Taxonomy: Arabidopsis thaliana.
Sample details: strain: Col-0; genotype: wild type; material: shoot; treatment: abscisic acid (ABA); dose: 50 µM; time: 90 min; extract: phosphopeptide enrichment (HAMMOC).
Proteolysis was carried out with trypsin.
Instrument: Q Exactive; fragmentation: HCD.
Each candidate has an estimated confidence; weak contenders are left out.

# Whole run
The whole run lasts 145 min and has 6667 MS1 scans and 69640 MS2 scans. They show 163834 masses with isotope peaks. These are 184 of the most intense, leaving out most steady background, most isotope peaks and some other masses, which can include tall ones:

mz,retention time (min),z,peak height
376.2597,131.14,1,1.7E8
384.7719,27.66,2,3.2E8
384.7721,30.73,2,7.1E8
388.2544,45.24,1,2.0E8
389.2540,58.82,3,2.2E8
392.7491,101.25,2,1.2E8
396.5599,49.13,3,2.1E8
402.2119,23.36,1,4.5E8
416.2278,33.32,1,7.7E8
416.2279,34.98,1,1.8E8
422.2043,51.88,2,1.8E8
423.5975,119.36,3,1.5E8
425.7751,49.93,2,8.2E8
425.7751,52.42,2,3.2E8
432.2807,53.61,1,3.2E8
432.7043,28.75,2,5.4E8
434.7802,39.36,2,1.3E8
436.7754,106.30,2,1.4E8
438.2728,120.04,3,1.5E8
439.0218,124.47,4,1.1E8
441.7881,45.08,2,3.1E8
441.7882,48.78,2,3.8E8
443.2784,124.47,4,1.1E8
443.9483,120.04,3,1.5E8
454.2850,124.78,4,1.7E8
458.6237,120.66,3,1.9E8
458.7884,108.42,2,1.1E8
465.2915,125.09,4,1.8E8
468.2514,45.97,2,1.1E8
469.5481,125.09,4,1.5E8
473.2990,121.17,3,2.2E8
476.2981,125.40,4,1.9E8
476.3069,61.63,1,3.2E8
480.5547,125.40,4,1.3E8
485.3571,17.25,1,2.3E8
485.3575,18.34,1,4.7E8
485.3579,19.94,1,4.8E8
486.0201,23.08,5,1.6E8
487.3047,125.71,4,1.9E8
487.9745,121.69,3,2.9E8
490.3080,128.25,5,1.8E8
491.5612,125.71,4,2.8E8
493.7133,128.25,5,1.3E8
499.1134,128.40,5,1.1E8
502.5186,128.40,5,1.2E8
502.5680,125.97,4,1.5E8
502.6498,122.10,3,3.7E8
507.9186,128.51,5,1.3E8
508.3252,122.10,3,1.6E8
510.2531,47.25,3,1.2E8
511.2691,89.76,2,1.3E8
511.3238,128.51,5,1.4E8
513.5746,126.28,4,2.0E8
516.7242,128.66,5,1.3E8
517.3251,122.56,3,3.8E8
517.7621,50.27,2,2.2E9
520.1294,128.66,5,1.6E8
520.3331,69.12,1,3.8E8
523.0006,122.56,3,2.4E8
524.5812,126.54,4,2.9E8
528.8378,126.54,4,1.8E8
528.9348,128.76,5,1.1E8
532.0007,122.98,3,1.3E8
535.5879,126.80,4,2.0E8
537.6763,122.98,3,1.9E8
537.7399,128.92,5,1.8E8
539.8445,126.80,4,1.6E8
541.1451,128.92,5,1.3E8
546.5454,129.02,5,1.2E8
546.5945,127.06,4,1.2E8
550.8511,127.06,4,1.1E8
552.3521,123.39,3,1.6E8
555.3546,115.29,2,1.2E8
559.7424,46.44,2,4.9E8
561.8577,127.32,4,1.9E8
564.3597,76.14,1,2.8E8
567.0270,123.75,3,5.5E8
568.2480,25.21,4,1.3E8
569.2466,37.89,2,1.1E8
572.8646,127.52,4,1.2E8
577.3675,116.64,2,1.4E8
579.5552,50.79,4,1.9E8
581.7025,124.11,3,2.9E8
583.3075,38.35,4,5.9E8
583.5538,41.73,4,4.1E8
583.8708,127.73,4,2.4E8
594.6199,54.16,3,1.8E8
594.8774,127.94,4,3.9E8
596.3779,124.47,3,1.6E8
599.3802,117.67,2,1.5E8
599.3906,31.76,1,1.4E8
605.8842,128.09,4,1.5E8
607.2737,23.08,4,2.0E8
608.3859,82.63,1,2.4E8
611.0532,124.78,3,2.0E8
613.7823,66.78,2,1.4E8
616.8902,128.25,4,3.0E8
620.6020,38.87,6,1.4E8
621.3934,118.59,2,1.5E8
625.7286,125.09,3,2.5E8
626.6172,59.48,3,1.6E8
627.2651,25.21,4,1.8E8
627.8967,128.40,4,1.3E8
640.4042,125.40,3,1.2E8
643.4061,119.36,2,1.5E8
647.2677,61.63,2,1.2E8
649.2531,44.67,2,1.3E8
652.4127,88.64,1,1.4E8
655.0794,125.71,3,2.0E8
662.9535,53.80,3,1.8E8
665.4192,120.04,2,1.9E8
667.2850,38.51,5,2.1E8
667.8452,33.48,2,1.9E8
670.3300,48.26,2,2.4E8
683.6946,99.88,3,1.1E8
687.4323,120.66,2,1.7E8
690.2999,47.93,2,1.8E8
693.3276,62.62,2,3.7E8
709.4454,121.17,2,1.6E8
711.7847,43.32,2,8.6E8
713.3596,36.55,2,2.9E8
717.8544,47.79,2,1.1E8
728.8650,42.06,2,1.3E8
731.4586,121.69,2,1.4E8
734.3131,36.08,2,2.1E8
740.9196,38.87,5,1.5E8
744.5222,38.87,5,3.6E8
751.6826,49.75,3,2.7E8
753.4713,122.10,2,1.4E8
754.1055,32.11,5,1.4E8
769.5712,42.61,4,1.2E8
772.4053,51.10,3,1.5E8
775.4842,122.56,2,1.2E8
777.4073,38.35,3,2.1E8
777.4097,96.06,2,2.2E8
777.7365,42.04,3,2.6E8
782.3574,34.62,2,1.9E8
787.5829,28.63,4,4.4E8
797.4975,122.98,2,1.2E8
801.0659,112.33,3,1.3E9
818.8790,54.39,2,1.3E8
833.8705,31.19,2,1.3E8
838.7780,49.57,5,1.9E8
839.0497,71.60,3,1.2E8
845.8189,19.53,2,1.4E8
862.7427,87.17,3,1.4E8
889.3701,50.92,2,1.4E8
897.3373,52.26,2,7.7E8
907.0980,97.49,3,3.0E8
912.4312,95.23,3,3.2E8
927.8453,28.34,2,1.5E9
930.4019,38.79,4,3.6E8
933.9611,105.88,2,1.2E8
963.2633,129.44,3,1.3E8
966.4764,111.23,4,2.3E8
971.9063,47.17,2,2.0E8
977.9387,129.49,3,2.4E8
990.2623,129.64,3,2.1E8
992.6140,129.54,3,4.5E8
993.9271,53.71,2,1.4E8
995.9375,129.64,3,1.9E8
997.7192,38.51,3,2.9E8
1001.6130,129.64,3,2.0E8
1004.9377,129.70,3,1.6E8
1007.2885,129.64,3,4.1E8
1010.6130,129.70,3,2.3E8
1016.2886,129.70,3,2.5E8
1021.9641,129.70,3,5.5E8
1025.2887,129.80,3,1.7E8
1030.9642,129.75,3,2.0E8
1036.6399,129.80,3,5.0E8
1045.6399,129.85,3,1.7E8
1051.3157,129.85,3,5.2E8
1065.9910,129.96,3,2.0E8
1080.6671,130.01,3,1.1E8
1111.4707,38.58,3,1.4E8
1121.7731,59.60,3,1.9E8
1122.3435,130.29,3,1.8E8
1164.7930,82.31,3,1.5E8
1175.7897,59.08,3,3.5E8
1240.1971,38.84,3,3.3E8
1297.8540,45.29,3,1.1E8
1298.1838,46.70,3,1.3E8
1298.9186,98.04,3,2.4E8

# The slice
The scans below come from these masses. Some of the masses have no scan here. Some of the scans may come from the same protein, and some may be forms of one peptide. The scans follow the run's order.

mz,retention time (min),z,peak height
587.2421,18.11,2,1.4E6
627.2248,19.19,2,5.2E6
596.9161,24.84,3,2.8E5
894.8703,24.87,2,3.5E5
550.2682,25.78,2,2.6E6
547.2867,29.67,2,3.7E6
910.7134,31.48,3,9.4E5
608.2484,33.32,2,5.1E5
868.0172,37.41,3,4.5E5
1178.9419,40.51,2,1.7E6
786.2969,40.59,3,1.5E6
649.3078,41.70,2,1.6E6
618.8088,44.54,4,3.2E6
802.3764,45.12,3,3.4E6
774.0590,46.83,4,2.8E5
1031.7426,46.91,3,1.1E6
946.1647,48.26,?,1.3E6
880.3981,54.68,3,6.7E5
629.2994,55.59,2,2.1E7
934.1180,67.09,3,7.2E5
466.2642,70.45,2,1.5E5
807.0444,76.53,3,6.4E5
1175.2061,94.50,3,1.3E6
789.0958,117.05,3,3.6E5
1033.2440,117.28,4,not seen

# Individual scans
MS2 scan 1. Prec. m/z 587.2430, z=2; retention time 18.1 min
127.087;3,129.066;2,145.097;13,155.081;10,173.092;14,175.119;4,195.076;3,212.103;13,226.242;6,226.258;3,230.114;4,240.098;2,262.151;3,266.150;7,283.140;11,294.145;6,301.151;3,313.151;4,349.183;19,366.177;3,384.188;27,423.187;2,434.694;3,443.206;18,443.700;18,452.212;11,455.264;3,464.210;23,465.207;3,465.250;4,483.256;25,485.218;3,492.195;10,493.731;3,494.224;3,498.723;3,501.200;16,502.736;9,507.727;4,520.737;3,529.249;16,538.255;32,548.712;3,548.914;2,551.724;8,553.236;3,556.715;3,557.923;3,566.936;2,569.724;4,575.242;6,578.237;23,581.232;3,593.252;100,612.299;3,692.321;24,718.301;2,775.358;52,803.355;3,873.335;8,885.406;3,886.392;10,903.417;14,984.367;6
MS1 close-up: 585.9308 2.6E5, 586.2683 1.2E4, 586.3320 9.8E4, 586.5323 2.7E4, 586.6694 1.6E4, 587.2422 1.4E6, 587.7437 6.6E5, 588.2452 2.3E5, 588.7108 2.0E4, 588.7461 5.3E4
Rank 1: ATQT[Phospho]VEDSSR - 99%
Labelled peaks: y1 at 175.119, y2 at 262.151, y3 at 349.183, y4 at 464.210, y5 at 593.252, y6 at 692.321, y7 at 873.335, y8++ at 501.200, y9++ at 551.724, b2 at 173.092, b3 at 301.151, b5 at 581.232, y5-H2O at 575.242, y7-H3PO4 at 775.358, y8-H3PO4 at 903.417, y8-NH3 at 984.367, y8-H3PO4++ at 452.212, y8-H2O++ at 492.195, y9-H3PO4++ at 502.736, b2-H2O at 155.081, b3-H2O at 283.140, b4-H3PO4 at 384.188, b5-H3PO4 at 483.256, b6-H3PO4 at 612.299, a2 at 145.097, a5 at 553.236, p-H3PO4++ at 538.255, p-H2O++ at 578.237, int TQ-H2O at 212.103, int TQ at 230.114

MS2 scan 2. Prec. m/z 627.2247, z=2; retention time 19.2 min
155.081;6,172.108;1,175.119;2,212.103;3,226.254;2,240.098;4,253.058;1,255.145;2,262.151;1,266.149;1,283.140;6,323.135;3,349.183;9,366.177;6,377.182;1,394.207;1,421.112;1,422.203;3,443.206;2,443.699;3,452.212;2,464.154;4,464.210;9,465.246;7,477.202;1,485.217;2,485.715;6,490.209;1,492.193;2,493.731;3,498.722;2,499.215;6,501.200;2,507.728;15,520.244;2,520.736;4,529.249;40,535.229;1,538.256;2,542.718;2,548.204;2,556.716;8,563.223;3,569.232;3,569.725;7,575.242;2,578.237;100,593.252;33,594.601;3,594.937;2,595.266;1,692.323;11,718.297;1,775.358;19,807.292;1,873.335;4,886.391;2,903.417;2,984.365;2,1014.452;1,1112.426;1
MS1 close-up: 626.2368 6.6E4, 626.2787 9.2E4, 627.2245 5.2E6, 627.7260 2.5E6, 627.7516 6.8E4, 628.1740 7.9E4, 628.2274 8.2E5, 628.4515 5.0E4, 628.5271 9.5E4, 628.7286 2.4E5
Compared with scan 1, the neutral mass is about 79.96 Da heavier. Shared peaks include that scan's y1, y2, y3, y4, y5, y6, y7 and y8++. Shifted by that mass: that scan's b2 to 253.058.
Rank 1: AT[Phospho]QT[Phospho]VEDSSR - 99%
Labelled peaks: y1 at 175.119, y2 at 262.151, y3 at 349.183, y4 at 464.210, y5 at 593.252, y6 at 692.323, y7 at 873.335, y8++ at 501.200, b2 at 253.058, y5-H2O at 575.242, y7-H3PO4 at 775.358, y8-H3PO4 at 903.417, y8-NH3 at 984.365, y8-H3PO4++ at 452.212, y8-H2O++ at 492.193, y9-H3PO4++ at 542.718, b2-H3PO4 at 155.081, b3-H3PO4 at 283.140, b4-H3PO4 at 464.154, b5-H3PO4 at 563.223, b7-H3PO4 at 807.292, p-H3PO4++ at 578.237

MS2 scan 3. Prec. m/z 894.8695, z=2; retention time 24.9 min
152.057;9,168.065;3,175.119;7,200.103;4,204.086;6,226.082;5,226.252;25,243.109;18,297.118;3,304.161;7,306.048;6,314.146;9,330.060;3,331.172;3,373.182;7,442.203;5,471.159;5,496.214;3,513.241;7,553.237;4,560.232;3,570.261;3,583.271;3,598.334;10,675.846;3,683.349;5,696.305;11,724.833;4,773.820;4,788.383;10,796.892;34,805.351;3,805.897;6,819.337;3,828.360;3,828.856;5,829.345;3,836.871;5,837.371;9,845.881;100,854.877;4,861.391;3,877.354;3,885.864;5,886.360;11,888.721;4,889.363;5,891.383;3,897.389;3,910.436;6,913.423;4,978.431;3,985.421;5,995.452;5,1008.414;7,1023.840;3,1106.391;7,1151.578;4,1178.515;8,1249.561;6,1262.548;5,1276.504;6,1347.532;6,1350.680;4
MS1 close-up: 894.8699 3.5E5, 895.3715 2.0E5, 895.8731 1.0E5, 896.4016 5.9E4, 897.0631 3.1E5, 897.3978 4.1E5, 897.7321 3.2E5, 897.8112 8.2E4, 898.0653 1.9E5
Rank 1: NQAQAGLGEGS[Phospho]PKS[Phospho]ER - 99%
Labelled peaks: y1 at 175.119, y2 at 304.161, y3 at 471.159, y5 at 696.305, y9 at 1106.391, y11 at 1276.504, y12 at 1347.532, y14++ at 773.820, b2 at 243.109, b3 at 314.146, b4 at 442.203, b5 at 513.241, b6 at 570.261, b7 at 683.349, y3-H3PO4 at 373.182, y5-H3PO4 at 598.334, y9-H3PO4 at 1008.414, y11-H3PO4 at 1178.515, y12-H3PO4 at 1249.561, y14-H3PO4++ at 724.833, b2-NH3 at 226.082, b3-NH3 at 297.118, b5-NH3 at 496.214, b6-NH3 at 553.237, b11-H3PO4 at 995.452, p-H3PO4++ at 845.881, p-H2O++ at 885.864, p-NH3++ at 886.360, int QA at 200.103

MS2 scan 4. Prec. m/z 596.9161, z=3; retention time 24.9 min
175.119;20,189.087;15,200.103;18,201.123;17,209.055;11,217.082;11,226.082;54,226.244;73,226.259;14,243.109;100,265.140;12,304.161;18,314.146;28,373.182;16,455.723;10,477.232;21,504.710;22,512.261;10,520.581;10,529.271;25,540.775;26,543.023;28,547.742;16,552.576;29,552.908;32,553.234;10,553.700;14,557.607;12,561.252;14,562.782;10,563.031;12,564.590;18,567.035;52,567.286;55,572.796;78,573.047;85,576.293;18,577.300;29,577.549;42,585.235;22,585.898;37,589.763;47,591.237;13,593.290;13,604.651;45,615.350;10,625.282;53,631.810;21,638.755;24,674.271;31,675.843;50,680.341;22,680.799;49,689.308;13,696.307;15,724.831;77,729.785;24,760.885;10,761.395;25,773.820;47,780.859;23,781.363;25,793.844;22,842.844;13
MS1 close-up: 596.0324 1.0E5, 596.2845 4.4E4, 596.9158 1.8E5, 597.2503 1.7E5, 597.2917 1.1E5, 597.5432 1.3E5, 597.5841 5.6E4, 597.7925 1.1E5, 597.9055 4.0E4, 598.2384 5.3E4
The same neutral mass as scan 3, at another charge and at about the same time. The peaks in common include scan 3's b2, b3, y1, y2, y5 and y14++.
Rank 1: NQAQAGLGEGS[Phospho]PKS[Phospho]ER - 99%
Labelled peaks: y1 at 175.119, y2 at 304.161, y5 at 696.307, y9++ at 553.700, y11++ at 638.755, y12++ at 674.271, y14++ at 773.820, b2 at 243.109, b3 at 314.146, y3-H3PO4 at 373.182, y9-H3PO4++ at 504.710, y10-H3PO4++ at 561.252, y11-H3PO4++ at 589.763, y12-H3PO4++ at 625.282, y13-H3PO4++ at 689.308, y13-NH3++ at 729.785, y14-H3PO4++ at 724.831, b2-NH3 at 226.082, b6-NH3 at 553.234, p-NH3+++ at 591.237

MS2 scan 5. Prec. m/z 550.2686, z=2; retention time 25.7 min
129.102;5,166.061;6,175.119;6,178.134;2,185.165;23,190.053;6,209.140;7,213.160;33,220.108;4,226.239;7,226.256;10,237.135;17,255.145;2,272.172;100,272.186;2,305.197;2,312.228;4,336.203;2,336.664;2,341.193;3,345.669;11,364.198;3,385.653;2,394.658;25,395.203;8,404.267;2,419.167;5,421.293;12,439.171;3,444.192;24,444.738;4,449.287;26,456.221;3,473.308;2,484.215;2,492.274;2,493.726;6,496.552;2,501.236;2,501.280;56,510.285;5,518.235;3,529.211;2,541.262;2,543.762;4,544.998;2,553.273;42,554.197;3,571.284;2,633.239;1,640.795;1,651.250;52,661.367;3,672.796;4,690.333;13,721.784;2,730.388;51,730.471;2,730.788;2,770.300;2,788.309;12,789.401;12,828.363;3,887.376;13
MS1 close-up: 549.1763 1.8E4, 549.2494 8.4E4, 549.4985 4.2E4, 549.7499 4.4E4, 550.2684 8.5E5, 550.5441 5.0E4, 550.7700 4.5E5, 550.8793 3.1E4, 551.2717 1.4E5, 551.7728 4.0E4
Rank 1: IVVHPDS[Phospho]PR - 99%
Labelled peaks: y1 at 175.119, y2 at 272.172, y3 at 439.171, y4 at 554.197, y5 at 651.250, y6 at 788.309, y6++ at 394.658, y7 at 887.376, y7++ at 444.192, y8++ at 493.726, b2 at 213.160, b3 at 312.228, b4 at 449.287, b6 at 661.367, b7 at 828.363, y2-NH3 at 255.145, y3-H3PO4 at 341.193, y4-H3PO4 at 456.221, y5-H3PO4 at 553.273, y5-H2O at 633.239, y6-H3PO4 at 690.333, y6-H2O at 770.300, y6-H3PO4++ at 345.669, y6-H2O++ at 385.653, y7-H3PO4 at 789.401, y7-H3PO4++ at 395.203, y8-H3PO4++ at 444.738, b7-H3PO4 at 730.388, a2 at 185.165, a4 at 421.293, p-H3PO4++ at 501.280, p-H2O++ at 541.262, int VH-CO at 209.140, int VH at 237.135, int VVH at 336.203

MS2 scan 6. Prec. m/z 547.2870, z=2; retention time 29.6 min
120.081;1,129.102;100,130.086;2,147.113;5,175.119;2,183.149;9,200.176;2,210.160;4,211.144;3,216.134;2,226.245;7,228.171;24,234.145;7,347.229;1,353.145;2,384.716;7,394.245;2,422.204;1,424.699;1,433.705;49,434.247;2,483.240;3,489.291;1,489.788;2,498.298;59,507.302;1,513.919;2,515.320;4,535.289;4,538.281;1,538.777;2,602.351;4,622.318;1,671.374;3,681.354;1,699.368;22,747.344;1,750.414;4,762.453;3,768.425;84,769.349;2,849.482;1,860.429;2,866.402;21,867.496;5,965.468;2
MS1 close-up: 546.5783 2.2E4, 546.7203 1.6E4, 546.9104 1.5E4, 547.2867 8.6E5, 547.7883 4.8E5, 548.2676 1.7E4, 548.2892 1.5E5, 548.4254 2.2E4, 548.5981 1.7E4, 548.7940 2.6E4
Rank 1: KVPS[Phospho]SPALSK - 95%
Labelled peaks: y1 at 147.113, y2 at 234.145, y3 at 347.229, y5 at 515.320, y6 at 602.351, y7 at 769.349, y8 at 866.402, y8++ at 433.705, y9 at 965.468, y9++ at 483.240, b2 at 228.171, b7 at 747.344, b8 at 860.429, y1-H2O at 129.102, y1-NH3 at 130.086, y2-H2O at 216.134, y7-H3PO4 at 671.374, y8-H3PO4 at 768.425, y8-H3PO4++ at 384.716, y8-H2O++ at 424.699, y9-H3PO4 at 867.496, y9-H3PO4++ at 434.247, b2-H2O at 210.160, b2-NH3 at 211.144, b4-H3PO4 at 394.245, b8-H3PO4 at 762.453, b8-NH3++ at 422.204, b9-H3PO4 at 849.482, a2 at 200.176, p-H3PO4++ at 498.298, p-H2O++ at 538.281, p-NH3++ at 538.777

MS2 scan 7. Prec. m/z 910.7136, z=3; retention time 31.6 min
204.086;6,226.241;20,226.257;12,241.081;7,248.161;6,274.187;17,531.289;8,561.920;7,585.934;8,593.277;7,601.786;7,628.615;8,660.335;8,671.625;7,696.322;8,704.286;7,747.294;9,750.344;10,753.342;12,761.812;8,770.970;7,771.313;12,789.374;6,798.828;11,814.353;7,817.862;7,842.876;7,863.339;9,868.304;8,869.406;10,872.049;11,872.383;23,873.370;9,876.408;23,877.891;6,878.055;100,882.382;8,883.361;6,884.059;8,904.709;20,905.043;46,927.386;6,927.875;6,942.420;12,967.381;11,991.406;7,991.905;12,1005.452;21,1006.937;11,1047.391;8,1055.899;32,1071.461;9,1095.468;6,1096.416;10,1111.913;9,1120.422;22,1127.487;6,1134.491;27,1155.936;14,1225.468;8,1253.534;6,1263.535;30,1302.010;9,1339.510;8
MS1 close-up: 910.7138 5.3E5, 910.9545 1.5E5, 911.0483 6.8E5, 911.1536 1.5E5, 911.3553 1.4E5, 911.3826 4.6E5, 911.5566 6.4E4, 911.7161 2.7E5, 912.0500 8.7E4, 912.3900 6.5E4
Rank 1: KGEQS[Phospho]EEVEENKEEESEEQEVR - 99%
Labelled peaks: y2 at 274.187, y4 at 531.289, y5 at 660.335, y6 at 789.374, y7 at 876.408, y8 at 1005.452, y9 at 1134.491, y10 at 1263.535, y11++ at 696.322, y12++ at 753.342, y13++ at 817.862, y14++ at 882.382, b7 at 868.304, b8 at 967.381, b9 at 1096.416, b10 at 1225.468, b11 at 1339.510, b13++ at 798.828, b14++ at 863.339, b15++ at 927.875, y14-H2O++ at 873.370, y18-H3PO4++ at 1095.468, b8-H3PO4 at 869.406, b10-H3PO4 at 1127.487, b14-H3PO4++ at 814.353, b19-NH3++ at 1155.936, p-H3PO4+++ at 878.055, p-H2O+++ at 904.709, p-NH3+++ at 905.043

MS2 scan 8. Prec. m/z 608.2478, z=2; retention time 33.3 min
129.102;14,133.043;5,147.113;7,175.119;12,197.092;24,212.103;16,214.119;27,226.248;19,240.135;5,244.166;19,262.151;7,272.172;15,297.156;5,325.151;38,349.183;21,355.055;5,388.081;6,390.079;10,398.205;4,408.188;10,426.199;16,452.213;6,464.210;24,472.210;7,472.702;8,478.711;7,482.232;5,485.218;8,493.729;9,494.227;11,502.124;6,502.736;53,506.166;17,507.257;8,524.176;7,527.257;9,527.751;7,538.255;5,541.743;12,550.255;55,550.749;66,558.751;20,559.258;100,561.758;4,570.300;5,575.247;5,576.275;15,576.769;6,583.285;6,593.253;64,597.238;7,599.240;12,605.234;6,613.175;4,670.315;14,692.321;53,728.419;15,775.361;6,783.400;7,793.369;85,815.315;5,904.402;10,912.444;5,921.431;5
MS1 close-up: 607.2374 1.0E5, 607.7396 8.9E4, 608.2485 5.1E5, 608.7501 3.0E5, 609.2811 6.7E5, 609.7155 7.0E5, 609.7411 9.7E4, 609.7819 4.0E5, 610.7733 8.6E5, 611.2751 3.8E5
Compared with scan 2, this peptide measures about 37.95 Da lighter. Recurring here: that scan's y1, y2, y3, y4, y5 and y6.
Rank 1: [Acetyl]-AT[Phospho]QTVEDSSR - 99%
Labelled peaks: y1 at 175.119, y2 at 262.151, y3 at 349.183, y4 at 464.210, y5 at 593.253, y6 at 692.321, y7 at 793.369, y8 at 921.431, b4 at 524.176, y5-H2O at 575.247, y7-H2O at 775.361, y8-NH3 at 904.402, y8-H2O++ at 452.213, y9-H3PO4++ at 502.736, b2-H3PO4 at 197.092, b3-H3PO4 at 325.151, b4-H3PO4 at 426.199, b4-H2O at 506.166, b5-H2O at 605.234, p-H3PO4++ at 559.258, p-H2O++ at 599.240

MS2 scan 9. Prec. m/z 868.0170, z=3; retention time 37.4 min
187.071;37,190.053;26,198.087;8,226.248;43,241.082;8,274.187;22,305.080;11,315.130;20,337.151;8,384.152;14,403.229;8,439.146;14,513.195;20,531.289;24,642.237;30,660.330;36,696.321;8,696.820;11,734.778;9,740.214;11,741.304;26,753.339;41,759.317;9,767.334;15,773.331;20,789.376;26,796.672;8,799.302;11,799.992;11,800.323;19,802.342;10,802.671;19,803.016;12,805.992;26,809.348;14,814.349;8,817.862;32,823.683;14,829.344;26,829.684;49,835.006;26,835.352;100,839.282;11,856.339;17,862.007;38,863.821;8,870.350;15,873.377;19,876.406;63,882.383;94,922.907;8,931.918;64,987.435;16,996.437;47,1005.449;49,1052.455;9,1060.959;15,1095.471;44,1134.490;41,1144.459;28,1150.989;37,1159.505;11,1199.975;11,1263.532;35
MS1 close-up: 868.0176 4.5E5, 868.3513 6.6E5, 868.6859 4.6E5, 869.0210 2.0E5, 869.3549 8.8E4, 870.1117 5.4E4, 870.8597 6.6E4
Against scan 7, this peptide measures about 128.09 Da lighter. Shared peaks include that scan's y7, y8, y9, y10, y11++, y12++, y13++ and y14++. Shifted by that mass, divided by the ion's charge: scan 7's b7 to 740.214 (b6 here), b8 to 839.282 (b7 here), b13++ to 734.778 (b12++ here), b14++ to 799.302 (b13++ here), b15++ to 863.821 (b14++ here).
Rank 1: GEQS[Phospho]EEVEENKEEESEEQEVR - 99%
Labelled peaks: y2 at 274.187, y3 at 403.229, y4 at 531.289, y5 at 660.330, y6 at 789.376, y7 at 876.406, y8 at 1005.449, y9 at 1134.490, y10 at 1263.532, y11++ at 696.321, y12++ at 753.339, y13++ at 817.862, y14++ at 882.383, y15++ at 931.918, y16++ at 996.437, y17++ at 1060.959, y18++ at 1144.459, y19+++ at 805.992, b2 at 187.071, b3 at 315.130, b6 at 740.214, b7 at 839.282, b12++ at 734.778, b13++ at 799.302, b14++ at 863.821, y8-H2O at 987.435, y13-NH3++ at 809.348, y14-H2O++ at 873.377, y15-H2O++ at 922.907, y17-NH3++ at 1052.455, y18-H3PO4++ at 1095.471, y19-H3PO4++ at 1159.505, y19-NH3++ at 1199.975, b4-H3PO4 at 384.152, b5-H3PO4 at 513.195, b6-H3PO4 at 642.237, b7-H3PO4 at 741.304, b8-H3PO4 at 870.350, p-H3PO4+++ at 835.352, p-H2O+++ at 862.007, y11++ M+1 at 696.820

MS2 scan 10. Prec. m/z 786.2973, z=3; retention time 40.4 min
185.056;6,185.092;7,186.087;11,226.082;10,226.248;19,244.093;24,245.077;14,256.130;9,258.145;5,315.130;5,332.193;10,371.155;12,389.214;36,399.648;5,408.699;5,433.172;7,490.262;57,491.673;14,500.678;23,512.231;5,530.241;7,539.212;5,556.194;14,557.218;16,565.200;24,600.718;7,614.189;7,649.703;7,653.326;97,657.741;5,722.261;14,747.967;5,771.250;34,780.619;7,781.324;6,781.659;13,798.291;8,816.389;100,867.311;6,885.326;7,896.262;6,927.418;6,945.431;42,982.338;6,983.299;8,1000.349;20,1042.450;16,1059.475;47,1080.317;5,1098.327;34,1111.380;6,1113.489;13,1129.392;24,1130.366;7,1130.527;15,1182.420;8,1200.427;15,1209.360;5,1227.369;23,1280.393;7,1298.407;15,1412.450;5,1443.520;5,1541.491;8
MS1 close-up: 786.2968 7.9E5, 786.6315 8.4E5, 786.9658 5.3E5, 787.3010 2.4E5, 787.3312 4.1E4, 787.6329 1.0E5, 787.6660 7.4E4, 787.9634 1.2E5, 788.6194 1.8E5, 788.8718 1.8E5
Rank 1: SPADGEGS[Phospho]DSDEANEYYTGGQK - 75%; alternatively PSADGEGS[Phospho]DSDEANEYYTGGQK - 20%
Labelled peaks for the leading candidate: y3 at 332.193, y4 at 389.214, y5 at 490.262, y6 at 653.326, y7 at 816.389, y7++ at 408.699, y8 at 945.431, y9 at 1059.475, y9++ at 530.241, b2 at 185.092, b3 at 256.130, b4 at 371.155, b6 at 557.218, b9 at 896.262, b10 at 983.299, b11 at 1098.327, b12 at 1227.369, b13 at 1298.407, b14 at 1412.450, b15 at 1541.491, y2-NH3 at 258.145, y8-H2O at 927.418, y9-NH3 at 1042.450, y10-NH3 at 1113.489, b6-H2O at 539.212, b9-H3PO4 at 798.291, b10-H3PO4 at 885.326, b11-H3PO4 at 1000.349, b11-H2O at 1080.317, b12-H3PO4 at 1129.392, b12-H2O at 1209.360, b13-H3PO4 at 1200.427, b13-H2O at 1280.393, b15-H3PO4 at 1443.520, p-NH3+++ at 780.619, int AN at 186.087, int NE-H2O at 226.082, int NE at 244.093, int DE at 245.077, int EAN at 315.130

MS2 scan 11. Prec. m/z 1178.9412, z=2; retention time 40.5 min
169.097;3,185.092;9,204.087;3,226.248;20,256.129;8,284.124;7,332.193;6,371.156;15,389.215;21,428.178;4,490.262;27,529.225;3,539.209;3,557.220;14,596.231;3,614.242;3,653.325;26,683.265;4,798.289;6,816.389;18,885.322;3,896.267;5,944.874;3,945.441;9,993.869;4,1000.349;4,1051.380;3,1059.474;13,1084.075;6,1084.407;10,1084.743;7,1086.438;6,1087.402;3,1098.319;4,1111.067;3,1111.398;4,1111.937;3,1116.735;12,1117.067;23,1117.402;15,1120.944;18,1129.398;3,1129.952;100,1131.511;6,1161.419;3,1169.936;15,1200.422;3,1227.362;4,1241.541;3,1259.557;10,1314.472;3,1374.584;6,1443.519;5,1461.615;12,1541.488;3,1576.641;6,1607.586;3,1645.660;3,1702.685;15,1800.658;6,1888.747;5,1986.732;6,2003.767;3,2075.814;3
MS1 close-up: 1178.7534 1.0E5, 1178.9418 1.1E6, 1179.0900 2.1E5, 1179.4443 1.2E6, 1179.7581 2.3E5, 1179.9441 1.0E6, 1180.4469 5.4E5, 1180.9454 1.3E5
Rank 1: SPADGEGS[Phospho]DSDEANEYYTGGQK - 99%
Labelled peaks: y3 at 332.193, y4 at 389.215, y5 at 490.262, y6 at 653.325, y7 at 816.389, y9 at 1059.474, y11 at 1259.557, y12 at 1374.584, y13 at 1461.615, y14 at 1576.641, y16 at 1800.658, y18 at 1986.732, y18++ at 993.869, y19++ at 1051.380, b2 at 185.092, b3 at 256.129, b4 at 371.156, b5 at 428.178, b6 at 557.220, b7 at 614.242, b9 at 896.267, b11 at 1098.319, b12 at 1227.362, b15 at 1541.488, y11-H2O at 1241.541, y15-H3PO4 at 1645.660, y16-H3PO4 at 1702.685, y18-H3PO4 at 1888.747, y18-H3PO4++ at 944.874, y19-H3PO4 at 2003.767, y21-H3PO4++ at 1086.438, b6-H2O at 539.209, b7-H2O at 596.231, b8-H3PO4 at 683.265, b9-H3PO4 at 798.289, b10-H3PO4 at 885.322, b11-H3PO4 at 1000.349, b12-H3PO4 at 1129.398, b13-H3PO4 at 1200.422, b14-H3PO4 at 1314.472, b15-H3PO4 at 1443.519, a6 at 529.225, p-H3PO4++ at 1129.952, p-H2O++ at 1169.936, int PA at 169.097, int PAD at 284.124

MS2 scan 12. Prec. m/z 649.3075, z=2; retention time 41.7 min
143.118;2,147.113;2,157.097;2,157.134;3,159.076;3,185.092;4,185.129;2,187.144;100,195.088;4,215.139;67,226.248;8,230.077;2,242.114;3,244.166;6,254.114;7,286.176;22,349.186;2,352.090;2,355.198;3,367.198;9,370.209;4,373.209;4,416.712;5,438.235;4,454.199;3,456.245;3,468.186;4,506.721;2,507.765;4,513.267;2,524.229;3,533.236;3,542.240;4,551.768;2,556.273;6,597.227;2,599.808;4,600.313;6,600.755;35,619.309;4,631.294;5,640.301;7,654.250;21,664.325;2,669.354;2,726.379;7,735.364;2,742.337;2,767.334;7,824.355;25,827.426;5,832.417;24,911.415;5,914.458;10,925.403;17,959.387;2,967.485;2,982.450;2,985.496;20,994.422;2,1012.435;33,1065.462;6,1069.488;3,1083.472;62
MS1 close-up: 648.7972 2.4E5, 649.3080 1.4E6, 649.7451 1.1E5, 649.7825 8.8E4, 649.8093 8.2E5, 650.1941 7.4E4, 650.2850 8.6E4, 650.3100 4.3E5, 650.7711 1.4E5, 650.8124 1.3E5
Rank 1: TLASTGLGEGS[Phospho]PK - 99%
Labelled peaks: y1 at 147.113, y2 at 244.166, y4 at 468.186, y5 at 597.227, y6 at 654.250, y7 at 767.334, y8 at 824.355, y9 at 925.403, y10 at 1012.435, y10++ at 506.721, y11 at 1083.472, y11++ at 542.240, b2 at 215.139, b3 at 286.176, b4 at 373.209, y4-H3PO4 at 370.209, y6-H3PO4 at 556.273, y7-H3PO4 at 669.354, y8-H3PO4 at 726.379, y9-H3PO4 at 827.426, y9-H2O++ at 454.199, y10-H3PO4 at 914.458, y10-H2O at 994.422, y11-H3PO4 at 985.496, y11-H2O at 1065.462, y11-H2O++ at 533.236, b4-H2O at 355.198, b5-H2O at 456.245, b6-H2O at 513.267, a2 at 187.144, p-H3PO4++ at 600.313, p-H2O++ at 640.301, int LA-CO at 157.134, int AS at 159.076, int LA at 185.129

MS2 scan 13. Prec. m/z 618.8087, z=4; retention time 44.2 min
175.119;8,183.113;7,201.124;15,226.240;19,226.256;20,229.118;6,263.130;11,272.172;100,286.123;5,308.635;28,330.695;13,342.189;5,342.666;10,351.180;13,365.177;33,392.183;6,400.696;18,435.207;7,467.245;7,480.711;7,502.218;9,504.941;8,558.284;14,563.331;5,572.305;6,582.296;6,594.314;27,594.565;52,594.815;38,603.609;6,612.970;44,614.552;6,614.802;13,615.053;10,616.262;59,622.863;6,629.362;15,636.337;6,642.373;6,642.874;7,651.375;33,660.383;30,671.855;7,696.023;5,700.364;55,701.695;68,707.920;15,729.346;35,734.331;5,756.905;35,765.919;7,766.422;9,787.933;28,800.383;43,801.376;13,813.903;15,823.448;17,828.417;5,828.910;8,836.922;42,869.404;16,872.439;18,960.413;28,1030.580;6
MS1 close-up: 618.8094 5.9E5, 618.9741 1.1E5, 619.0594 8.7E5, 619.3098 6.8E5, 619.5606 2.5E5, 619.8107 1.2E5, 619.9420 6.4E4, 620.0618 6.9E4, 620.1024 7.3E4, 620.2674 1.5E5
Rank 1: no reliable match

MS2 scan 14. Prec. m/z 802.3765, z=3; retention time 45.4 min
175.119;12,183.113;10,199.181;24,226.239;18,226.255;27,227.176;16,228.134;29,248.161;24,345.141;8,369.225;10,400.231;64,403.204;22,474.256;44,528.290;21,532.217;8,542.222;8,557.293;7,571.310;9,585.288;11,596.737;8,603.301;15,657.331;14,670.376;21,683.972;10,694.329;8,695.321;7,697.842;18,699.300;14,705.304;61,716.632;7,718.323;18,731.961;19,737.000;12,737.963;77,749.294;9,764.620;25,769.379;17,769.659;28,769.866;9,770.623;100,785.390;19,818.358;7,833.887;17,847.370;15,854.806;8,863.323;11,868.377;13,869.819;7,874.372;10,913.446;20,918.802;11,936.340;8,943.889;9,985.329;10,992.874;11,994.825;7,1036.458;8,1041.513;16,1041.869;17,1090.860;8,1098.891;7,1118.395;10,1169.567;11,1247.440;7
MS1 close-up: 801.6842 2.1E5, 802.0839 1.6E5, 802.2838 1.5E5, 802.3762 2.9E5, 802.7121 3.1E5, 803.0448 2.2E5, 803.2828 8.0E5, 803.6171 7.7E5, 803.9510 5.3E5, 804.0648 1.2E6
Rank 1: LLSGEAVSSS[Phospho]PQQQQQEQPQR - 65%; alternatively LLSGEAVSS[Phospho]SPQQQQQEQPQR - 25%; alternatively LLSGEAVS[Phospho]SSPQQQQQEQPQR - 10%
Labelled peaks for the leading candidate: y1 at 175.119, y3 at 400.231, y4 at 528.290, y5 at 657.331, y6 at 785.390, y7 at 913.446, y8 at 1041.513, y9 at 1169.567, y9++ at 585.288, y11++ at 697.842, y14++ at 868.377, b2 at 227.176, b6 at 571.310, b7 at 670.376, a2 at 199.181, int SGEA at 345.141

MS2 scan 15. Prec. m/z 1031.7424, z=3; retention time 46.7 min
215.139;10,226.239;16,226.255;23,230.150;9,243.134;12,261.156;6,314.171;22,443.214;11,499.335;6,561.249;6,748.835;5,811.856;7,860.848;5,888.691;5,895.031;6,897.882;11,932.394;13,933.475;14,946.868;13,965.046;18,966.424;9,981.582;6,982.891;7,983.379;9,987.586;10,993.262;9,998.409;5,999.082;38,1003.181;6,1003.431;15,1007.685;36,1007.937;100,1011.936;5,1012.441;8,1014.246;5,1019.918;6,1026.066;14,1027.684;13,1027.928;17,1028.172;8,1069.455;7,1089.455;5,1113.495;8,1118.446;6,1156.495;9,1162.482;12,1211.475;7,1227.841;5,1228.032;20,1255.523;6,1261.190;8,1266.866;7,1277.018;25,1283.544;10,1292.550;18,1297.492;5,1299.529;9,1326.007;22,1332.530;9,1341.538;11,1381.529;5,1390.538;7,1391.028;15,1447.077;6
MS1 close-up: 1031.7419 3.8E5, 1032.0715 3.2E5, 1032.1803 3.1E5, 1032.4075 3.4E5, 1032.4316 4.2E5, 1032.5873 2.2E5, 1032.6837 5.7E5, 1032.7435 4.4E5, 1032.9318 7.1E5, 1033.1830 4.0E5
Rank 1: AEIEGGDGEDLDGDGS[Phospho]GS[Phospho]EEEKEERPVK - 90%
Labelled peaks: y4 at 499.335, y12++ at 748.835, y14++ at 860.848, y16++ at 946.868, y19++ at 1118.446, y21++ at 1211.475, y23++ at 1297.492, y24++ at 1326.007, y25++ at 1390.538, y26++ at 1447.077, y26+++ at 965.046, b3 at 314.171, b4 at 443.214, y14-H3PO4++ at 811.856, y16-H3PO4++ at 897.882, y18-H3PO4++ at 1011.936, y19-H3PO4++ at 1069.455, y21-H3PO4++ at 1162.482, y24-H3PO4++ at 1277.018, y25-H3PO4++ at 1341.538, y25-H2O++ at 1381.529, p-H3PO4+++ at 999.082, p-NH3+++ at 1026.066, y18-H3PO4++ M+1 at 1012.441, y25++ M+1 at 1391.028

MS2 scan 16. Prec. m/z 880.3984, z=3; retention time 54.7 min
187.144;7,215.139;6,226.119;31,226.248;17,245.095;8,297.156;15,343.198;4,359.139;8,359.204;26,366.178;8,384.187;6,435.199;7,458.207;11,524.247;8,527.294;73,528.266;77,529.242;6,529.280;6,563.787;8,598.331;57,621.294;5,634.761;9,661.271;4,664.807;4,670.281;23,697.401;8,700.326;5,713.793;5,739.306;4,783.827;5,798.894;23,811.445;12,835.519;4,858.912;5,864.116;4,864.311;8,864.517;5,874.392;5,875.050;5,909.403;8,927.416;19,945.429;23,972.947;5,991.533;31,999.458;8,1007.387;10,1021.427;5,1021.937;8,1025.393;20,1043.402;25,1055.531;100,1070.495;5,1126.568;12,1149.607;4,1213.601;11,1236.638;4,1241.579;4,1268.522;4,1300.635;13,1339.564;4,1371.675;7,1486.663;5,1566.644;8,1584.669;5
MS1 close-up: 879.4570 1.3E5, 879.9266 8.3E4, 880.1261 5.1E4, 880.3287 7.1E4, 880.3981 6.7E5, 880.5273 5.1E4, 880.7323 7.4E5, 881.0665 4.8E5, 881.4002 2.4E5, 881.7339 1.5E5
Rank 1: TLGAS[Phospho]GSGSSSAPQASSAPM[Oxidation]NVAPAPSR - 35%; alternatively TLGASGS[Phospho]GSSSAPQASSAPM[Oxidation]NVAPAPSR - 25%; alternatively TLGASGSGS[Phospho]SSAPQASSAPM[Oxidation]NVAPAPSR - 15%; alternatively TLGASGSGSS[Phospho]SAPQASSAPM[Oxidation]NVAPAPSR - 10%
Labelled peaks for the leading candidate: y3 at 359.204, y5 at 527.294, y6 at 598.331, y7 at 697.401, y8 at 811.445, y10 at 1055.531, y10++ at 528.266, y11 at 1126.568, y11++ at 563.787, y12 at 1213.601, y13 at 1300.635, y14 at 1371.675, y16++ at 798.894, b2 at 215.139, b4 at 343.198, b12 at 1043.402, b14 at 1268.522, b15 at 1339.564, b18 at 1584.669, y10-CH4SO at 991.533, y12-CH4SO at 1149.607, y13-CH4SO at 1236.638, b9-H3PO4 at 700.326, b12-H3PO4 at 945.429, b12-H2O at 1025.393, b15-H3PO4 at 1241.579, b18-H2O at 1566.644, a2 at 187.144, p-H2O+++ at 874.392, int PQ at 226.119, int PM[Oxidation] at 245.095, int APQ at 297.156, int PM[Oxidation]N at 359.139, int SAPQ at 384.187, int PM[Oxidation]NV at 458.207, int PM[Oxidation]NVA at 529.242

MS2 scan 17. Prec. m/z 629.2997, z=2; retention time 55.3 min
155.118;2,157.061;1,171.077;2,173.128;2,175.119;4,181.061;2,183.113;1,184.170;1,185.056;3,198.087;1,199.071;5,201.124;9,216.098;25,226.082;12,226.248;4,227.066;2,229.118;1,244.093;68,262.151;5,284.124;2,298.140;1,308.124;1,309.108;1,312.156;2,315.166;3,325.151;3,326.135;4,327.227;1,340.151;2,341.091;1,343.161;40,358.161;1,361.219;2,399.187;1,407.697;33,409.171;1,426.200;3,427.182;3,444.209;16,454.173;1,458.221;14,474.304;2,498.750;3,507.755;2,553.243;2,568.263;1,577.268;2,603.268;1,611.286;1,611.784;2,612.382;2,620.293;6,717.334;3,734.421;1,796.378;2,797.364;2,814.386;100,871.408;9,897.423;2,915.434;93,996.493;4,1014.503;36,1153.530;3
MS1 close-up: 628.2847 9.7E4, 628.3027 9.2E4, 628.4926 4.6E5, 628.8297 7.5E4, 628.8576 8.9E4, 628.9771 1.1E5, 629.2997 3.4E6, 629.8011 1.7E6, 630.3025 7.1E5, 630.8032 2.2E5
Rank 1: NEVTPY[Phospho]LVSR - 99%
Labelled peaks: y1 at 175.119, y2 at 262.151, y3 at 361.219, y4 at 474.304, y5 at 717.334, y6 at 814.386, y6++ at 407.697, y7 at 915.434, y7++ at 458.221, y8 at 1014.503, y8++ at 507.755, b2 at 244.093, b3 at 343.161, b4 at 444.209, y6-H2O at 796.378, y6-NH3 at 797.364, y6-NH3++ at 399.187, y7-H2O at 897.423, y8-H2O at 996.493, y8-H2O++ at 498.750, b2-H2O at 226.082, b2-NH3 at 227.066, b3-H2O at 325.151, b3-NH3 at 326.135, b4-H2O at 426.200, b4-NH3 at 427.182, a2 at 216.098, a3 at 315.166, p-H2O++ at 620.293, int VT-CO at 173.128, int VT-H2O at 183.113, int VT at 201.124, int EV at 229.118, int PY[Phospho] at 341.091, int PY[Phospho]L at 454.173, int PY[Phospho]LV at 553.243

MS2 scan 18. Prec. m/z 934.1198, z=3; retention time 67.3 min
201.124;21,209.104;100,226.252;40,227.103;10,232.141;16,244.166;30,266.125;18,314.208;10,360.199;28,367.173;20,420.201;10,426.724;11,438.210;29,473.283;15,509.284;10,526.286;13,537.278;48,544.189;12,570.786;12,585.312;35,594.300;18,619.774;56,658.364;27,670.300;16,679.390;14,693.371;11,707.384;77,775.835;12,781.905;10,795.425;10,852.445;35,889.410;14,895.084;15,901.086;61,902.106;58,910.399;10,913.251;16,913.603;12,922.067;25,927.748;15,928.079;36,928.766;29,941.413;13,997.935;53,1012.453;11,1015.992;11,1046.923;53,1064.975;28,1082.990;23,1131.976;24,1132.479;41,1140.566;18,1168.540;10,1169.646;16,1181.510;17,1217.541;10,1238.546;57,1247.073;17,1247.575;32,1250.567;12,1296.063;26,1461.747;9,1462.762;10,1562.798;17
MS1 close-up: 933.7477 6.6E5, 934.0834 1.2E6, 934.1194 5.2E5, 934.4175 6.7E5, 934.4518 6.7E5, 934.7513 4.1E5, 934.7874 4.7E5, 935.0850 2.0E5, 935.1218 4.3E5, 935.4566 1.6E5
Rank 1: SLLTEKPLEASYETPEASSNNKS[Phospho]PK - 80%
Labelled peaks: y2 at 244.166, y8 at 941.413, y9 at 1012.453, y11 at 1238.546, y11++ at 619.774, y12++ at 670.300, y19++ at 1064.975, b2 at 201.124, b3 at 314.208, b11 at 1169.646, b13 at 1461.747, b14 at 1562.798, b14++ at 781.905, y11-H3PO4 at 1140.566, y11-H3PO4++ at 570.786, y19-H3PO4++ at 1015.992, b5-H2O at 526.286, b13 M+1 at 1462.762

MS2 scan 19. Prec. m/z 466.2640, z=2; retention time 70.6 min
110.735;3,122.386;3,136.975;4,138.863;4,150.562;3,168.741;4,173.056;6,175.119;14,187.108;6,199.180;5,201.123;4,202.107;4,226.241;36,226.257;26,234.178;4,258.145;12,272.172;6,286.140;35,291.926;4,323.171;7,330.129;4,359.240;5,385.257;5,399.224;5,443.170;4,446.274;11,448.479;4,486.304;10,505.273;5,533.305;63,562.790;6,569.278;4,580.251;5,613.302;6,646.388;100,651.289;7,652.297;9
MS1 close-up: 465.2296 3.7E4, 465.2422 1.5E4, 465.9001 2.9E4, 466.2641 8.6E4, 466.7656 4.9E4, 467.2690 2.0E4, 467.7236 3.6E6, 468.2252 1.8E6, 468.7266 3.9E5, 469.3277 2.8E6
Rank 1: DGILSSLAR - 95%
Labelled peaks: y1 at 175.119, y3 at 359.240, y4 at 446.274, y5 at 533.305, y6 at 646.388, b2 at 173.056, b3 at 286.140, b4 at 399.224, a3 at 258.145, int LS at 201.123

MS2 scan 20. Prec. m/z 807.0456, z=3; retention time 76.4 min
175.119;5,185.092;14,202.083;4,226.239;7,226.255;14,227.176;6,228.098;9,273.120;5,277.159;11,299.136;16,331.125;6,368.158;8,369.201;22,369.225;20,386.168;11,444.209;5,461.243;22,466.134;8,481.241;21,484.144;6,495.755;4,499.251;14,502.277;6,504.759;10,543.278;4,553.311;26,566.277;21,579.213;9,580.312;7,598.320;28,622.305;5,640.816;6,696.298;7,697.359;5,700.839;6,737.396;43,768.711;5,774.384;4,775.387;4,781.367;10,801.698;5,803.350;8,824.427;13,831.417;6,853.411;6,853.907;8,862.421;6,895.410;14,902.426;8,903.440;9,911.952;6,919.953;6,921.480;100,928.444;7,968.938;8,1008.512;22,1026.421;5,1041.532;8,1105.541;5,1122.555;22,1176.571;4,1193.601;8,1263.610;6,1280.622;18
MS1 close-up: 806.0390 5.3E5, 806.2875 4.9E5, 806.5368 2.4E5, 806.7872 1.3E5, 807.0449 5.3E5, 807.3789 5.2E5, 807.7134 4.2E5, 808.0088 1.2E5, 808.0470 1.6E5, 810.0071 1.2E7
Rank 1: SAS[Phospho]ASIVSDQLSANSPSPSPSPPR - 80%; alternatively S[Phospho]ASASIVSDQLSANSPSPSPSPPR - 10%; alternatively SASAS[Phospho]IVSDQLSANSPSPSPSPPR - 5%
Labelled peaks for the leading candidate: y1 at 175.119, y3 at 369.225, y5 at 553.311, y5++ at 277.159, y7 at 737.396, y7++ at 369.201, y8 at 824.427, y9 at 921.480, y9++ at 461.243, y10 at 1008.512, y10++ at 504.759, y11 at 1122.555, y12 at 1193.601, y13 at 1280.622, y13++ at 640.816, y14++ at 697.359, y17++ at 862.421, y18++ at 911.952, b5 at 484.144, b7 at 696.298, b10 at 1026.421, y10-H2O++ at 495.755, y12-NH3 at 1176.571, y17-H2O++ at 853.411, y17-NH3++ at 853.907, y18-NH3++ at 903.440, b3-H3PO4 at 228.098, b4-H3PO4 at 299.136, b5-H3PO4 at 386.168, b5-H2O at 466.134, b6-H3PO4 at 499.251, b6-H2O at 579.213, b7-H3PO4 at 598.320, b10-H3PO4 at 928.444, b11-H3PO4 at 1041.532, p-H3PO4+++ at 774.384, int SP at 185.092, int NS at 202.083, int SAN at 273.120, int SDQ at 331.125, int SDQL at 444.209

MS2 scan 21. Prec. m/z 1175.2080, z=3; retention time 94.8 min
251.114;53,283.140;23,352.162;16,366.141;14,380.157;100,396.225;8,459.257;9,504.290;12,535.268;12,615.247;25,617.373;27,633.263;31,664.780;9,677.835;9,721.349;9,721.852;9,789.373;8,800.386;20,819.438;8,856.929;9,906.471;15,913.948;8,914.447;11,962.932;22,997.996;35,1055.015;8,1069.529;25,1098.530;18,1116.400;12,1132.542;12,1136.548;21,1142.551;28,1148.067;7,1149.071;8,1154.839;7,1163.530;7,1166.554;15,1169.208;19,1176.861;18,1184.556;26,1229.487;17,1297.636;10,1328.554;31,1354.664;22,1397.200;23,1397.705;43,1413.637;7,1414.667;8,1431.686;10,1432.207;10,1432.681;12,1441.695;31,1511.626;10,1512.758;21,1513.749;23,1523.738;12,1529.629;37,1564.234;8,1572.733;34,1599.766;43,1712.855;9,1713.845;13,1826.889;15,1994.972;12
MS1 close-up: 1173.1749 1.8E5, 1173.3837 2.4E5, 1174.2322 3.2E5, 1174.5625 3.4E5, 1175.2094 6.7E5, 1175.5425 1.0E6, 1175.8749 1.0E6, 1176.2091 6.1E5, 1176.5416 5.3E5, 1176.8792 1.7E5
Rank 1: [Acetyl]-AHEPSS[Phospho]PSSNLVSNPANLSASGLDYSSDLSNKR - 85%; alternatively [Acetyl]-AHEPS[Phospho]SPSSNLVSNPANLSASGLDYSSDLSNKR - 5%
Labelled peaks for the leading candidate: y4 at 504.290, y5 at 617.373, y7 at 819.438, y8 at 906.471, y9 at 1069.529, y9++ at 535.268, y10 at 1184.556, y11 at 1297.636, y12 at 1354.664, y12++ at 677.835, y13 at 1441.695, y13++ at 721.349, y15 at 1599.766, y15++ at 800.386, y16 at 1712.855, y16++ at 856.929, y17 at 1826.889, y17++ at 913.948, y19 at 1994.972, y19++ at 997.996, y20++ at 1055.015, y21++ at 1098.530, y22++ at 1148.067, y27++ at 1397.200, y30++ at 1572.733, b2 at 251.114, b3 at 380.157, b10 at 1116.400, b11 at 1229.487, b11++ at 615.247, b12 at 1328.554, b12++ at 664.780, b14 at 1529.629, b18++ at 962.932, y10-H2O at 1166.554, y30-H3PO4++ at 1523.738, b6-H3PO4 at 633.263, b14-H2O at 1511.626, a3 at 352.162, p-H3PO4+++ at 1142.551, p-H2O+++ at 1169.208, int NPA at 283.140, int PANL at 396.225, y13++ M+1 at 721.852, y17++ M+1 at 914.447, y27++ M+1 at 1397.705, y16 M+1 at 1713.845

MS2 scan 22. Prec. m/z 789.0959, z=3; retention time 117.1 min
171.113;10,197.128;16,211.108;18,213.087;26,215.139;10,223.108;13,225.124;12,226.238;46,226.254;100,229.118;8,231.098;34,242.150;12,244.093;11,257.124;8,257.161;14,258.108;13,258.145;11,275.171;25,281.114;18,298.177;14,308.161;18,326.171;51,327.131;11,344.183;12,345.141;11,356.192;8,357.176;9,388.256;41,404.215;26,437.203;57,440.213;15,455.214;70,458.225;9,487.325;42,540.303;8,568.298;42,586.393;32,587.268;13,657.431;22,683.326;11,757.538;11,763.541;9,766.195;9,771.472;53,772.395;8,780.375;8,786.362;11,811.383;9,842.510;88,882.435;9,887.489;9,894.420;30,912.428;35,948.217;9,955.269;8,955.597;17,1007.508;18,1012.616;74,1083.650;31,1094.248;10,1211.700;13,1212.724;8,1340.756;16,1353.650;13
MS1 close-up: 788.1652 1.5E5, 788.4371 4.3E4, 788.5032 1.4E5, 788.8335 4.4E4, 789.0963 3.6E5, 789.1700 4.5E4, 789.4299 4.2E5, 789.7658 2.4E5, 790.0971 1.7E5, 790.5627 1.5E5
Rank 1: [Gln->pyro-Glu]-QLTELDQTIEQAGIANAVVIQK - 99%
Labelled peaks: y2 at 275.171, y3 at 388.256, y4 at 487.325, y5 at 586.393, y6 at 657.431, y7 at 771.472, y8 at 842.510, y9 at 955.597, y10 at 1012.616, y11 at 1083.650, y13 at 1340.756, b2 at 225.124, b3 at 326.171, b4 at 455.214, b5 at 568.298, b6 at 683.326, b7 at 811.383, b8 at 912.428, b12 at 1353.650, y2-H2O at 257.161, y2-NH3 at 258.145, b3-H2O at 308.161, b4-H2O at 437.203, b8-H2O at 894.420, b9-H2O at 1007.508, a2 at 197.128, a3 at 298.177, a5 at 540.303, int GI at 171.113, int TE-H2O at 213.087, int LT at 215.139, int LD at 229.118, int TE at 231.098, int IQ at 242.150, int DQ at 244.093, int QAG at 257.124, int EQ at 258.108, int DQT-H2O at 327.131, int LTE at 344.183, int DQT at 345.141, int GIAN at 356.192, int LDQ at 357.176, int LDQT at 458.225

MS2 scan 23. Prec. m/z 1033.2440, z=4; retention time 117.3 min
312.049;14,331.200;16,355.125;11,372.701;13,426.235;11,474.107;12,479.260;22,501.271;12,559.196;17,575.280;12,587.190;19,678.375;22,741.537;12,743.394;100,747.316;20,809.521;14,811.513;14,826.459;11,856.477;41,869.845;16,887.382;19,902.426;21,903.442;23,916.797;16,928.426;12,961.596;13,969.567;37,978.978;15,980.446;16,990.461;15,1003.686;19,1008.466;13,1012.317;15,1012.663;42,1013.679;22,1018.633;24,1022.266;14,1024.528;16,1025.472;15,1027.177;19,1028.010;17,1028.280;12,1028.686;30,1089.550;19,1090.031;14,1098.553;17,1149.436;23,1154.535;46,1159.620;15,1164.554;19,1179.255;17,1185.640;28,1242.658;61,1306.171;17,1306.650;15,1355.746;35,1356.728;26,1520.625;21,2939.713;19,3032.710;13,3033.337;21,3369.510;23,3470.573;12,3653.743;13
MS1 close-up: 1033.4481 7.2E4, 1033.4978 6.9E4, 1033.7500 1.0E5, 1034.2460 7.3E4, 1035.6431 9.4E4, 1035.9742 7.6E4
Rank 1: TSSFS[Phospho]C[Carbamidomethyl]LSGAALSGNPTLANTNIC[Carbamidomethyl]NGVIGSEILPSLDSPK - 30%; alternatively TSSFSC[Carbamidomethyl]LS[Phospho]GAALSGNPTLANTNIC[Carbamidomethyl]NGVIGSEILPSLDSPK - 20%; alternatively TSS[Phospho]FSC[Carbamidomethyl]LSGAALSGNPTLANTNIC[Carbamidomethyl]NGVIGSEILPSLDSPK - 15%; alternatively TS[Phospho]SFSC[Carbamidomethyl]LSGAALSGNPTLANTNIC[Carbamidomethyl]NGVIGSEILPSLDSPK - 15%
Labelled peaks for the leading candidate: y3 at 331.200, y7 at 743.394, y8 at 856.477, y9 at 969.567, y11 at 1185.640, y12 at 1242.658, y13 at 1355.746, y13++ at 678.375, b11 at 1149.436, b15 at 1520.625, b12-H3PO4 at 1164.554, b33-H2O at 3369.510, int NPTL at 426.235

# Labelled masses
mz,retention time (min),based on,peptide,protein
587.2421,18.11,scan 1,ATQT[Phospho]VEDSSR,psbH
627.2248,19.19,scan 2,AT[Phospho]QT[Phospho]VEDSSR,psbH
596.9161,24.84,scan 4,NQAQAGLGEGS[Phospho]PKS[Phospho]ER,PRP4KA
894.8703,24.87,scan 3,NQAQAGLGEGS[Phospho]PKS[Phospho]ER,PRP4KA
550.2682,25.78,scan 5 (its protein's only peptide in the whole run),IVVHPDS[Phospho]PR,PFK1 (rests on one peptide)
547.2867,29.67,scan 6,KVPS[Phospho]SPALSK,At3g16560
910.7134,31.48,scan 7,KGEQS[Phospho]EEVEENKEEESEEQEVR,SWIB complex BAF60b domain-containing protein (A0A654FAH3)
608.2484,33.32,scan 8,[Acetyl]-AT[Phospho]QTVEDSSR,psbH
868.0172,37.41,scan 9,GEQS[Phospho]EEVEENKEEESEEQEVR,SWIB complex BAF60b domain-containing protein (A0A654FAH3)
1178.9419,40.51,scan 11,SPADGEGS[Phospho]DSDEANEYYTGGQK,PUX5
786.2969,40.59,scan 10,SPADGEGS[Phospho]DSDEANEYYTGGQK (uncertain),"PUX5, if the peptide is right"
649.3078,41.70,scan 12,TLASTGLGEGS[Phospho]PK,a variant or close relative of PRP4KA
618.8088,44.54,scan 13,no label,-
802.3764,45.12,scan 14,LLSGEAVSSS[Phospho]PQQQQQEQPQR (site uncertain),PUX5
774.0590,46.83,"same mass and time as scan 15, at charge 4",AEIEGGDGEDLDGDGS[Phospho]GS[Phospho]EEEKEERPVK,SWIB complex BAF60b domain-containing protein (A0A654FAH3)
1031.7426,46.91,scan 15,AEIEGGDGEDLDGDGS[Phospho]GS[Phospho]EEEKEERPVK,SWIB complex BAF60b domain-containing protein (A0A654FAH3)
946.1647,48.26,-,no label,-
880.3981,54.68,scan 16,TLGAS[Phospho]GSGSSSAPQASSAPM[Oxidation]NVAPAPSR (site uncertain),PUX5
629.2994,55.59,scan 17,NEVTPY[Phospho]LVSR,PRP4KA
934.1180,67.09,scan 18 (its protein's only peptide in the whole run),SLLTEKPLEASYETPEASSNNKS[Phospho]PK (uncertain),"ELKS/Rab6-interacting/CAST family protein (F4JHW4), if the peptide is right (rests on one peptide)"
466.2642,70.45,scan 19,DGILSSLAR,ALAAT1
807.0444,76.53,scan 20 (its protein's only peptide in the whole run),SAS[Phospho]ASIVSDQLSANSPSPSPSPPR (site uncertain),Transmembrane protein (B3H642) (rests on one peptide)
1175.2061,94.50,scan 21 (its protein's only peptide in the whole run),[Acetyl]-AHEPSS[Phospho]PSSNLVSNPANLSASGLDYSSDLSNKR (site uncertain),T6H20.50 (rests on one peptide)
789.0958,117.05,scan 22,[Gln->pyro-Glu]-QLTELDQTIEQAGIANAVVIQK,PUX5
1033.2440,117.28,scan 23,TSSFS[Phospho]C[Carbamidomethyl]LSGAALSGNPTLANTNIC[Carbamidomethyl]NGVIGSEILPSLDSPK (site uncertain),At3g16560

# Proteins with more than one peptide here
- Scans 3, 4, 12 and 17: 3 peptides of Serine/threonine-protein kinase PRP4 homolog (PRP4KA, Q8RWN3) or of its close relatives.
- Scans 6 and 23: 2 peptides of Probable protein phosphatase 2C 40 (At3g16560, Q9LUS8). These scans cover residues 46-85 and 89-98 of its 493 residues.
- Scans 7, 9 and 15: 3 peptides of SWIB complex BAF60b domain-containing protein (AN1_LOCUS13322, A0A654FAH3). These scans cover residues 82-109 and 219-240 of its 465 residues.
- Scans 11, 14, 16 and 22: 4 peptides of Plant UBX domain-containing protein 5 (PUX5, Q7Y175). These scans cover residues 144-165, 211-231, 310-337 and 399-420 of its 421 residues. Scan 10 may belong here too.